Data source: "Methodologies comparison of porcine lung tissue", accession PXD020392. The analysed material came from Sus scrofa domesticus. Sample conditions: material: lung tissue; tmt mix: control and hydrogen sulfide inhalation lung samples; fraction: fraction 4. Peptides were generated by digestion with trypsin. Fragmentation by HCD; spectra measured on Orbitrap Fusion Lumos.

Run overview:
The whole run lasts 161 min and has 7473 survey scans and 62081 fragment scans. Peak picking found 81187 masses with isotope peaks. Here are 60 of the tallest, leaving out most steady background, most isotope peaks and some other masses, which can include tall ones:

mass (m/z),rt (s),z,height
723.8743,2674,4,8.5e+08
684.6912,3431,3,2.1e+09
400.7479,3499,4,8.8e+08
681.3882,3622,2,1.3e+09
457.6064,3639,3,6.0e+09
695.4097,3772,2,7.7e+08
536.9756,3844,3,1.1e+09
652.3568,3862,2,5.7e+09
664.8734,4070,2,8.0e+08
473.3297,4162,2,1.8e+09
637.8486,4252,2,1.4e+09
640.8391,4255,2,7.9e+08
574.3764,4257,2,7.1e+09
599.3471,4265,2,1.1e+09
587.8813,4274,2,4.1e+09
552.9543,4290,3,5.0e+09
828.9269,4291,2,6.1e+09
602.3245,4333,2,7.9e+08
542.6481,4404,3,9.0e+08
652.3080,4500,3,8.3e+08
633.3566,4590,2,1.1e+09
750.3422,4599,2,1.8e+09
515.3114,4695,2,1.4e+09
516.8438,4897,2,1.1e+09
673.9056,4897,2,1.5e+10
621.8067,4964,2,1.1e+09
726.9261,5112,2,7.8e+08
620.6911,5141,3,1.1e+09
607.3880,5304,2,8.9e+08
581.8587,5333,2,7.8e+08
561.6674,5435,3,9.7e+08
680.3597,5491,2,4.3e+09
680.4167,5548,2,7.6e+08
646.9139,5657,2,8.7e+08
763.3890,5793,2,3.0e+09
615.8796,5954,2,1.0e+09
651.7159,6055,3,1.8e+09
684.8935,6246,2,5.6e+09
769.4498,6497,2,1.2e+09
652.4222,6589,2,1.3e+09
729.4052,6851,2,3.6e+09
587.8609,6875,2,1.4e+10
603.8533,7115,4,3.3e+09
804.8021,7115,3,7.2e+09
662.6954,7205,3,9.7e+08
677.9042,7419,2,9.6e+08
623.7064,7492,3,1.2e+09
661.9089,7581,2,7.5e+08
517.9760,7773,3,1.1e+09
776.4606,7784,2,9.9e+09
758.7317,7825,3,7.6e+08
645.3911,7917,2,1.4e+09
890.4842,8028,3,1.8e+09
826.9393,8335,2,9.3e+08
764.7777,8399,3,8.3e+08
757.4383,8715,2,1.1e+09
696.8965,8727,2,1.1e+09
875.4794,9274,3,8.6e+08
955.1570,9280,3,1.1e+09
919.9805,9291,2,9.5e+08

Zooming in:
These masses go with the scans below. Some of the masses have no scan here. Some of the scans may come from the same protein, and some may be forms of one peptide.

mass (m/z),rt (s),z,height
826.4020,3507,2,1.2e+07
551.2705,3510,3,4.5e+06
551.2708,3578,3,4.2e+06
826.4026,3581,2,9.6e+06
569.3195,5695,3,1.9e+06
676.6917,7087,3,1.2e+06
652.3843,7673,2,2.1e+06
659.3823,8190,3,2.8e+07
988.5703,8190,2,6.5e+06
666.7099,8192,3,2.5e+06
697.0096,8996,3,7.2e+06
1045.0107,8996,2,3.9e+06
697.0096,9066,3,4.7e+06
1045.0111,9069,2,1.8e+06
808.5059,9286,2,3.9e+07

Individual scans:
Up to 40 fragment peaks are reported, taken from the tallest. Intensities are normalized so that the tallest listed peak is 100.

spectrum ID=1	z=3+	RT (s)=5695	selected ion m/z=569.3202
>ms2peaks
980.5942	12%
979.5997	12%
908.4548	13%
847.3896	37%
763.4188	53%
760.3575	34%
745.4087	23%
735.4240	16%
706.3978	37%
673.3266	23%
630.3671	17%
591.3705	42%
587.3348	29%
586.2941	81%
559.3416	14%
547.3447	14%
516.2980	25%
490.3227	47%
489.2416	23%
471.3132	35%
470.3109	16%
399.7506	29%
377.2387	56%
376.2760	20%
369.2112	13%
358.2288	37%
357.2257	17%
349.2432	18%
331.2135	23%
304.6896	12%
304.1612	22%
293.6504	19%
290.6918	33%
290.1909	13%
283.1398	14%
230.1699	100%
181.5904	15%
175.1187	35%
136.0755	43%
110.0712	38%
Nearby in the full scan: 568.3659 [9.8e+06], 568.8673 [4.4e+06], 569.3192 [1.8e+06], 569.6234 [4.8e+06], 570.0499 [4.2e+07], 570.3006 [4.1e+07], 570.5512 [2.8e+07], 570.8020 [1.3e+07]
Top hit: (+229.16)-ITEGYDGLTVRPR
Match confidence: fairly confident, 90%
From: Microtubule-actin cross-linking factor 1 (A0A4X1VQE4)
Identified fragments: imm. Y (136.0755), y1 (175.1187), whole tag (230.1699), y7^2+ (399.7506), b4 (630.3671), b6 (908.4548)

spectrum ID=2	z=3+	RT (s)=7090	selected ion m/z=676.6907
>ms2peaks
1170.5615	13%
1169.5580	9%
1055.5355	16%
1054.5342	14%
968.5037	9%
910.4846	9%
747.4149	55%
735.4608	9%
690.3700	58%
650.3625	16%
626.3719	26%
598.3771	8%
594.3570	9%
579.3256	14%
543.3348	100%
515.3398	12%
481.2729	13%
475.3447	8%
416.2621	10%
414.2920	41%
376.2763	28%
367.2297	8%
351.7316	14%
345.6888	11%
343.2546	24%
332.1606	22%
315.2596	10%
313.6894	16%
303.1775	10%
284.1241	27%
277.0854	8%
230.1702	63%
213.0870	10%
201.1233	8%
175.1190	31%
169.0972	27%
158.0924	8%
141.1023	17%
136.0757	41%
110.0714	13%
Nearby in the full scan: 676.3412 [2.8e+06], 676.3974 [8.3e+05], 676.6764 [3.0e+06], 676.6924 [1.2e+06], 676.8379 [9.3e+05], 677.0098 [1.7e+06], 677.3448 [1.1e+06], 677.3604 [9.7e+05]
Top hit: (+229.16)-HNLIDQDM(+15.99)AC(+57.02)ALLIR
Match confidence: fairly confident, 90%
From: Microtubule-actin cross-linking factor 1 (A0A4X1VQE4)
Identified fragments: imm. H (110.0714), y1-NH3 (158.0924), y1 (175.1190), whole tag (230.1702), b1 (367.2297), b2 (481.2729), b3 (594.3570)
Probable co-eluting peptide: (+229.16)-LAEM(+15.99)PADSGYPAYLGAR (3+), giving y3 (303.1775), b2 (414.2920), y4 (416.2621), b3 (543.3348), y5 (579.3256), y6 (650.3625), b4 (690.3700), y7 (747.4149), y8 (910.4846), y10 (1054.5342), y11 (1169.5580)

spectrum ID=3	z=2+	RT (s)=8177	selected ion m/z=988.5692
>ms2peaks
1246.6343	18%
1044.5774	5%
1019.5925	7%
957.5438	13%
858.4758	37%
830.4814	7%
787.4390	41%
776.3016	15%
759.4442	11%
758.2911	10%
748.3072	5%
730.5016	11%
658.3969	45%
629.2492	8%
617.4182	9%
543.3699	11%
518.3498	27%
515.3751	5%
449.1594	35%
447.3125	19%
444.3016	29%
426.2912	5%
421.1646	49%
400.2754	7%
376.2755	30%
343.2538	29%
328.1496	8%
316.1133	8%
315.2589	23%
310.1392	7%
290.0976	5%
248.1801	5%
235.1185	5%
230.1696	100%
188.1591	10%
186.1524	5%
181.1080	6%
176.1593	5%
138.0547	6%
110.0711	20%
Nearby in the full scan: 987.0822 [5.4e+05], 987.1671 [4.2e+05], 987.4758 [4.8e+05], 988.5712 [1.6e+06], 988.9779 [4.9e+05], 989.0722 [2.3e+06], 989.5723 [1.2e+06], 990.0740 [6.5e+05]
Top hit: (+229.16)-LTVDEAVSSDLVAAK(+229.16)
Match confidence: confident, 99%
From: Microtubule-actin cross-linking factor 1 (A0A4X1VQE4)
Identified fragments: whole tag (230.1696), internal-SSD (290.0976), a1 (315.2589), internal-DEA (316.1133), b1 (343.2538), y1 (376.2755), b2-H2O (426.2912), b2 (444.3016), y2 (447.3125), a3 (515.3751), y3 (518.3498), b3 (543.3699), y4 (617.4182), b4 (658.3969), y5 (730.5016), a5 (759.4442), b5 (787.4390), a6 (830.4814), b6 (858.4758), b7 (957.5438), y8 (1019.5925), b8 (1044.5774), b10 (1246.6343)

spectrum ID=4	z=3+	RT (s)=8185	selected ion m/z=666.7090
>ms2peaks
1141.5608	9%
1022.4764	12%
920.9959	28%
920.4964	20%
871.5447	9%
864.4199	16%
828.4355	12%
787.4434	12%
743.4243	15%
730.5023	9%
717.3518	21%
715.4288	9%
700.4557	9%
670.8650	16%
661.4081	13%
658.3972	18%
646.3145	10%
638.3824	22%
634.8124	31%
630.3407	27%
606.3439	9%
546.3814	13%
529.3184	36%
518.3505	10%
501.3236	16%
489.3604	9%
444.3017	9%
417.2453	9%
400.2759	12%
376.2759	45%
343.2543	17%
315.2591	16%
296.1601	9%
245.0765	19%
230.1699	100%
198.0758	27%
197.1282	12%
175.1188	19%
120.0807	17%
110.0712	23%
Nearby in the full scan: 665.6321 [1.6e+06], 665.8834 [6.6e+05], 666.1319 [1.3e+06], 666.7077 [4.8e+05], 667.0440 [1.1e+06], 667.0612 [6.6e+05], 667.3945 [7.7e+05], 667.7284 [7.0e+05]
Against scan 3, this peptide measures about 21.98 Da heavier. Shared peaks include scan 3's b1, b2, b4, b5, y1, y3 and y5.
Top hit: (+229.16)-LTVDEAVSSDLVAAK(+229.16) with a sodium ion in place of a proton (+21.982 Da) (unlocalised)
Match confidence: fairly confident, 90%
From: Microtubule-actin cross-linking factor 1 (A0A4X1VQE4)
Identified fragments: whole tag (230.1699), a1 (315.2591), b1 (343.2543), y1 (376.2759), b2 (444.3017), y3-NH3 (501.3236), y3 (518.3505), y10^2+ (606.3439), b4 (658.3972), y11^2+ (670.8650), y5 (730.5023), b5 (787.4434), y14^2+ (828.4355)

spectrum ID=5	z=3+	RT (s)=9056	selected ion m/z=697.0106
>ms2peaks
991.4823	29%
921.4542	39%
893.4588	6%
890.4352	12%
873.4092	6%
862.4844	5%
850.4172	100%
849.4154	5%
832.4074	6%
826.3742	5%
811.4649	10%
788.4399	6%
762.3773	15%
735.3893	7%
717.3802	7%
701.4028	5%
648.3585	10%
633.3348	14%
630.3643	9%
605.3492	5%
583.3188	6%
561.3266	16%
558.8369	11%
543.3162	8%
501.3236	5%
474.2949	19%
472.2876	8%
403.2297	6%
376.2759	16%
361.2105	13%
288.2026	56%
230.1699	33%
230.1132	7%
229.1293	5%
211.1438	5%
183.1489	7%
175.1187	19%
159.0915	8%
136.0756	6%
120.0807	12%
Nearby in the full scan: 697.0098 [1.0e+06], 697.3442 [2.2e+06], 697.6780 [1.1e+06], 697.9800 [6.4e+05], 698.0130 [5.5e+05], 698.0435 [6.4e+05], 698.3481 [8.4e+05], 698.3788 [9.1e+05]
Top hit: (+229.16)-MLSSSDAITQEFM(+15.99)DLR
Match confidence: confident, 99%
From: Microtubule-actin cross-linking factor 1 (A0A4X1VQE4)
Identified fragments: imm. F (120.0807), y1 (175.1187), internal-TQ (230.1132), whole tag (230.1699), y2 (288.2026), b1 (361.2105), y3 (403.2297), b2 (474.2949), b3-H2O (543.3162), b3 (561.3266), y5-CH4SO (633.3348), b4 (648.3585), b5-H2O (717.3802), b5 (735.3893), y6-CH4SO (762.3773), y6 (826.3742), b6-H2O (832.4074), b6 (850.4172), y7-CH4SO (890.4352), a7 (893.4588), b7 (921.4542), y8-CH4SO (991.4823)

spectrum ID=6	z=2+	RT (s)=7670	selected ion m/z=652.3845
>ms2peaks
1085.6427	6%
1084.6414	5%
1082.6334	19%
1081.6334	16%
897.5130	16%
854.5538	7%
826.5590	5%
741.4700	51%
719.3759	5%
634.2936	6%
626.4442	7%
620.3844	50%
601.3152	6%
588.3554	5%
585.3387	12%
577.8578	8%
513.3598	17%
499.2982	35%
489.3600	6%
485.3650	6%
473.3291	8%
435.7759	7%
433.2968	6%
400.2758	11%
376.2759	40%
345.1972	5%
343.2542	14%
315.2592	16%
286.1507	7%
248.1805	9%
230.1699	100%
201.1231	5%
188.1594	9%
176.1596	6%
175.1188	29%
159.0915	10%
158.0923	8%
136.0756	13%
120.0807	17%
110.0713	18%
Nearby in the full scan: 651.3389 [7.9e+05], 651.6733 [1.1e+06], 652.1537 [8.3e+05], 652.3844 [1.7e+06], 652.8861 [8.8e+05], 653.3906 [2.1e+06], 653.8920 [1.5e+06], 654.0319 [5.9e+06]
Top hit: (+229.16)-IGLLDLM(+15.99)QR
Match confidence: confident, 99%
From: Microtubule-actin cross-linking factor 1 (A0A4X1VQE4)
Identified fragments: y1-NH3 (158.0923), y1 (175.1188), whole tag (230.1699), y2-NH3 (286.1507), a1 (315.2592), b1 (343.2542), b2 (400.2758), a3 (485.3650), y4-CH4SO (499.2982), b3 (513.3598), parent-CH4SO^2+ (620.3844), b4 (626.4442), b5 (741.4700), a6 (826.5590), b6 (854.5538), y8-CH4SO (897.5130)

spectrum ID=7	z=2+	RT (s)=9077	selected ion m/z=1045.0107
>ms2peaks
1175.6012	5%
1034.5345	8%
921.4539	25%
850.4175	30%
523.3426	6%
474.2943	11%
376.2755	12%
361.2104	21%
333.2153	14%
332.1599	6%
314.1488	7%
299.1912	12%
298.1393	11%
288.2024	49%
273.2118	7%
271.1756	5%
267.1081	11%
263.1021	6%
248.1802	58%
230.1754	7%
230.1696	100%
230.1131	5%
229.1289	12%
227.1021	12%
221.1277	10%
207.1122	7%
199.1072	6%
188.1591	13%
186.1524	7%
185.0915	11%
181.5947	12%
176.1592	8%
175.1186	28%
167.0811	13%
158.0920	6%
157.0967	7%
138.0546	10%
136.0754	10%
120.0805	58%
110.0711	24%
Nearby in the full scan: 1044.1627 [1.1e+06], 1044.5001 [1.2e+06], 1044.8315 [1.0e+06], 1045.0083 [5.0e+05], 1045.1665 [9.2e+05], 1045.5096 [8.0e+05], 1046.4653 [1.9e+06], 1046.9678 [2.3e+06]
The same neutral mass as scan 5, at another charge and at about the same time. Recurring here: scan 5's b1, b2, b6, b7, y1 and y2.
Top hit: (+229.16)-MLSSSDAITQEFM(+15.99)DLR
Match confidence: fairly confident, 90%
From: Microtubule-actin cross-linking factor 1 (A0A4X1VQE4)
Identified fragments: imm. F (120.0805), y1-NH3 (158.0920), y1 (175.1186), whole tag (230.1696), y2-NH3 (271.1756), y2 (288.2024), a1 (333.2153), b1 (361.2104), b2 (474.2943), b6 (850.4175), b7 (921.4539), b8 (1034.5345), y10-CH4SO (1175.6012)

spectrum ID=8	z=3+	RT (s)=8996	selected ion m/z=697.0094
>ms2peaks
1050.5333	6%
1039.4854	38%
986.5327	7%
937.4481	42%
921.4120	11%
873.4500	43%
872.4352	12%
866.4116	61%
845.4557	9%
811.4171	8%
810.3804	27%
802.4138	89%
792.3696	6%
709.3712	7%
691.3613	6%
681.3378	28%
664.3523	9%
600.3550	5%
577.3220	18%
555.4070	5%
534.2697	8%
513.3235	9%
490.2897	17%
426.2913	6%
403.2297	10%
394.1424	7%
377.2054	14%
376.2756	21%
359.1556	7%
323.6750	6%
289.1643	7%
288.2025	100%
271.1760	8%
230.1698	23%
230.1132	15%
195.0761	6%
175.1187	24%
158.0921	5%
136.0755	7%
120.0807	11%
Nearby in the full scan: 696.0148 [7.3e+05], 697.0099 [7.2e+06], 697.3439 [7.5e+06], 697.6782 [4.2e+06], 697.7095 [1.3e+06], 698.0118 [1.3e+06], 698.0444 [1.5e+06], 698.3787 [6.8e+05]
Same precursor as scan 5. A modification may sit on another residue here, which would move the fragments between the two sites. Recurring here: that scan's y1, y2 and y3.
Top hit: (+229.16)-M(+15.99)LSSSDAITQEFMDLR
Match confidence: confident, 99%
From: Microtubule-actin cross-linking factor 1 (A0A4X1VQE4)
Identified fragments: imm. F (120.0807), y1-NH3 (158.0921), y1 (175.1187), internal-TQ (230.1132), whole tag (230.1698), y2-NH3 (271.1760), y2 (288.2025), internal-TQE (359.1556), b1 (377.2054), internal-FMD (394.1424), y3 (403.2297), b2-CH4SO (426.2913), b2 (490.2897), b3-CH4SO (513.3235), y4 (534.2697), b3 (577.3220), b4-CH4SO (600.3550), b4 (664.3523), y5 (681.3378), y6-H2O (792.3696), b6-CH4SO (802.4138), y6 (810.3804), b6 (866.4116), b7-CH4SO (873.4500), y7-NH3 (921.4120), b7 (937.4481), b8-CH4SO (986.5327), y8 (1039.4854), b8 (1050.5333)

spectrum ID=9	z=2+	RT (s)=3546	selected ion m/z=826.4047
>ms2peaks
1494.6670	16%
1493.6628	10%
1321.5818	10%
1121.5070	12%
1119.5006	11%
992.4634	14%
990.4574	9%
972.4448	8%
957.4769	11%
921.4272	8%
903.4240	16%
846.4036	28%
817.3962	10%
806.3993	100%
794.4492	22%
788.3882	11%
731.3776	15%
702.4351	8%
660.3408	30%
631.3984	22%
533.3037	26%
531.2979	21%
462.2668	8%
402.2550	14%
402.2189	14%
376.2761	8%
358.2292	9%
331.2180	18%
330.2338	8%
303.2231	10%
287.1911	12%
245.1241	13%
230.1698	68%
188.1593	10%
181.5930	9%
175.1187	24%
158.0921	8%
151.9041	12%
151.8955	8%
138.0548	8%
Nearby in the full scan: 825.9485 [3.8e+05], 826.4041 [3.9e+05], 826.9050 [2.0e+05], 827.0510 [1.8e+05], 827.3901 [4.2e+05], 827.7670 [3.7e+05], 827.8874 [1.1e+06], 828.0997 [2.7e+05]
Top hit: (+229.16)-TAEEAN(+0.98)GSEASLSR
Match confidence: confident, 99%
From: Microtubule-actin cross-linking factor 1 (A0A4X1VQE4)
Identified fragments: y1-NH3 (158.0921), y1 (175.1187), whole tag (230.1698), y2-NH3 (245.1241), a1 (303.2231), b1 (331.2180), b2 (402.2550), y4 (462.2668), b3 (531.2979), y5 (533.3037), b4 (660.3408), b5 (731.3776), y8-H2O (788.3882), y8 (806.3993), parent-H2O^2+ (817.3962), b6 (846.4036), b7 (903.4240), y9 (921.4272), b8-H2O (972.4448), b8 (990.4574), y10 (992.4634), b9 (1119.5006), y11 (1121.5070), y13 (1321.5818)

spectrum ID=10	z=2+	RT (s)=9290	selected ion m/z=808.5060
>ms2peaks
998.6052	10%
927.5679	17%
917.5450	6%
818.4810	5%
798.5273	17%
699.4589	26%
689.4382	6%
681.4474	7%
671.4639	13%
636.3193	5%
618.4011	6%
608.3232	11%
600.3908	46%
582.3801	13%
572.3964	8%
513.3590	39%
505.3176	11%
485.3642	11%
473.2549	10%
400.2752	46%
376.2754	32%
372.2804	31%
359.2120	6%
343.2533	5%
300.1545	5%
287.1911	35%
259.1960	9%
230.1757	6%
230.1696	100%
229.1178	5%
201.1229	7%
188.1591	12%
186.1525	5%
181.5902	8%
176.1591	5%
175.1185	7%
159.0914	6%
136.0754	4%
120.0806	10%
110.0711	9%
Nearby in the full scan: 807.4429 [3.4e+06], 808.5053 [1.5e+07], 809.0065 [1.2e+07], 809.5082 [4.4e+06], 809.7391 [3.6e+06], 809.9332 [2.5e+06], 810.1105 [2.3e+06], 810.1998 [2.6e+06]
Top hit: (+229.16)-GLLSVVEAIEK(+229.16)
Match confidence: confident, 99%
From: Microtubule-actin cross-linking factor 1 (A0A4X1VQE4)
Identified fragments: internal-LS (201.1229), internal-VE (229.1178), whole tag (230.1696), a1 (259.1960), b1 (287.1911), internal-VEA (300.1545), a2 (372.2804), y1 (376.2754), b2 (400.2752), a3 (485.3642), y2 (505.3176), b3 (513.3590), a4 (572.3964), b4-H2O (582.3801), b4 (600.3908), y3 (618.4011), a5 (671.4639), b5-H2O (681.4474), y4 (689.4382), b5 (699.4589), b6 (798.5273), y5 (818.4810), y6 (917.5450), b7 (927.5679), b8 (998.6052)

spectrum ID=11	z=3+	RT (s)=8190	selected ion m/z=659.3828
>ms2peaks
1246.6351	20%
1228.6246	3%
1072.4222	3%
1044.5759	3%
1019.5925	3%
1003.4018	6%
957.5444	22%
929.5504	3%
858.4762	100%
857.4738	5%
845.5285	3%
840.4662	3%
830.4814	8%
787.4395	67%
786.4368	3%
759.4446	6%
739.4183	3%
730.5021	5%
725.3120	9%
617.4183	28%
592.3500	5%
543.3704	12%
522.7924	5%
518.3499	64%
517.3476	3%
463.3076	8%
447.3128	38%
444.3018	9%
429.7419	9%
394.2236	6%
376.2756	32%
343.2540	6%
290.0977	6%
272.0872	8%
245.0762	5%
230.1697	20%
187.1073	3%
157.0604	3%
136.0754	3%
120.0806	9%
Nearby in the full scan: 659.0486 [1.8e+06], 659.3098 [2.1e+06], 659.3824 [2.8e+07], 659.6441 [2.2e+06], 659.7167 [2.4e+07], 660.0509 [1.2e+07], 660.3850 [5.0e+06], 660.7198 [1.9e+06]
The same neutral mass as scan 3, at another charge and at about the same time. Recurring here: scan 3's b8, b10, y1, y2, y3, y4, y5 and y8.
Top hit: (+229.16)-LTVDEAVSSDLVAAK(+229.16)
Match confidence: confident, 99%
From: Microtubule-actin cross-linking factor 1 (A0A4X1VQE4)
Identified fragments: internal-VS (187.1073), whole tag (230.1697), internal-DE (245.0762), internal-SSD-H2O (272.0872), internal-SSD (290.0977), b1 (343.2540), y1 (376.2756), b2 (444.3018), y2 (447.3128), y3 (518.3499), b3 (543.3704), y4 (617.4183), y5 (730.5021), a5 (759.4446), b5 (787.4395), a6 (830.4814), b6-H2O (840.4662), y6 (845.5285), b6 (858.4762), a7 (929.5504), b7 (957.5444), y8 (1019.5925), b8 (1044.5759), b10-H2O (1228.6246), b10 (1246.6351)
Probable co-eluting peptide: (+229.16)-YC(+57.02)GDYDSFFESK(+229.16) (3+), giving y2 (463.3076), y3 (592.3500), b4 (725.3120), y4 (739.4183), b6 (1003.4018)

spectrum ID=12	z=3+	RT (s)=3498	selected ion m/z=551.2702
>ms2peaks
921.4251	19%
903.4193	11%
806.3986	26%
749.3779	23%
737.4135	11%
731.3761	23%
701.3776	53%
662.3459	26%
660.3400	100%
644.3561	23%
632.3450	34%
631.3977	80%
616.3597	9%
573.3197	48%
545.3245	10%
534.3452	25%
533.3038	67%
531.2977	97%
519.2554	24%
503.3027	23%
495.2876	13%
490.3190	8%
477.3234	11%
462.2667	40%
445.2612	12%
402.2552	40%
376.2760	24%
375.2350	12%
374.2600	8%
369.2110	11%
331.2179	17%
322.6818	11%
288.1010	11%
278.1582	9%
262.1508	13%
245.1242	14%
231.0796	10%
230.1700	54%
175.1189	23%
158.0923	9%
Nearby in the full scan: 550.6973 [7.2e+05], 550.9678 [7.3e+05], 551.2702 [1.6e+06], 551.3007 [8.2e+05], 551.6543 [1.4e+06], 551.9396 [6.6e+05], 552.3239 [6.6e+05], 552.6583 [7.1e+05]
The same neutral mass as scan 9, in a different charge state. Recurring here: that scan's b4, b5, b7, y1, y4, y5, y8 and y9.
Top hit: (+229.16)-TAEEAN(+0.98)GSEASLSR
Match confidence: confident, 99%
From: Microtubule-actin cross-linking factor 1 (A0A4X1VQE4)
Identified fragments: y1-NH3 (158.0923), y1 (175.1189), whole tag (230.1700), y2-NH3 (245.1242), y2 (262.1508), b1 (331.2179), a2 (374.2600), y3 (375.2350), b2 (402.2552), y4 (462.2667), a3 (503.3027), b3 (531.2977), y5 (533.3038), a4 (632.3450), b4 (660.3400), y6 (662.3459), b5 (731.3761), y7 (749.3779), y8 (806.3986), b7 (903.4193), y9 (921.4251)

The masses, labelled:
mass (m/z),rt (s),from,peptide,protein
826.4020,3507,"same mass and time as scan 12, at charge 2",(+229.16)-TAEEAN(+0.98)GSEASLSR,Microtubule-actin cross-linking factor 1 (A0A4X1VQE4)
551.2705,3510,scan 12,(+229.16)-TAEEAN(+0.98)GSEASLSR,Microtubule-actin cross-linking factor 1 (A0A4X1VQE4)
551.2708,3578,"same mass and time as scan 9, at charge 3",(+229.16)-TAEEAN(+0.98)GSEASLSR,Microtubule-actin cross-linking factor 1 (A0A4X1VQE4)
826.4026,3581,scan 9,(+229.16)-TAEEAN(+0.98)GSEASLSR,Microtubule-actin cross-linking factor 1 (A0A4X1VQE4)
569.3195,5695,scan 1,(+229.16)-ITEGYDGLTVRPR,Microtubule-actin cross-linking factor 1 (A0A4X1VQE4)
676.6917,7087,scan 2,(+229.16)-HNLIDQDM(+15.99)AC(+57.02)ALLIR,Microtubule-actin cross-linking factor 1 (A0A4X1VQE4)
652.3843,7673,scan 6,(+229.16)-IGLLDLM(+15.99)QR,Microtubule-actin cross-linking factor 1 (A0A4X1VQE4)
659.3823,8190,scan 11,(+229.16)-LTVDEAVSSDLVAAK(+229.16),Microtubule-actin cross-linking factor 1 (A0A4X1VQE4)
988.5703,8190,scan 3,(+229.16)-LTVDEAVSSDLVAAK(+229.16),Microtubule-actin cross-linking factor 1 (A0A4X1VQE4)
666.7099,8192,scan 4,(+229.16)-LTVDEAVSSDLVAAK(+229.16) with a sodium ion in place of a proton (+21.982 Da); the site is not settled,Microtubule-actin cross-linking factor 1 (A0A4X1VQE4)
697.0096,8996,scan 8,(+229.16)-M(+15.99)LSSSDAITQEFMDLR,Microtubule-actin cross-linking factor 1 (A0A4X1VQE4)
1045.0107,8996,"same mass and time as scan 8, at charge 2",(+229.16)-M(+15.99)LSSSDAITQEFMDLR,Microtubule-actin cross-linking factor 1 (A0A4X1VQE4)
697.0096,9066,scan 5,(+229.16)-MLSSSDAITQEFM(+15.99)DLR,Microtubule-actin cross-linking factor 1 (A0A4X1VQE4)
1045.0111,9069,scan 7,(+229.16)-MLSSSDAITQEFM(+15.99)DLR,Microtubule-actin cross-linking factor 1 (A0A4X1VQE4)
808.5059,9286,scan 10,(+229.16)-GLLSVVEAIEK(+229.16),Microtubule-actin cross-linking factor 1 (A0A4X1VQE4)

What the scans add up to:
- Scans 1, 2, 3, 4, 5, 6, 7, 8, 9, 10, 11 and 12: 7 peptides of Microtubule-actin cross-linking factor 1 (A0A4X1VQE4). These scans cover residues 1322-1337, 1583-1593, 1661-1669, 1745-1759, 1775-1789, 1982-1994 and 2207-2220 of its 7450 residues.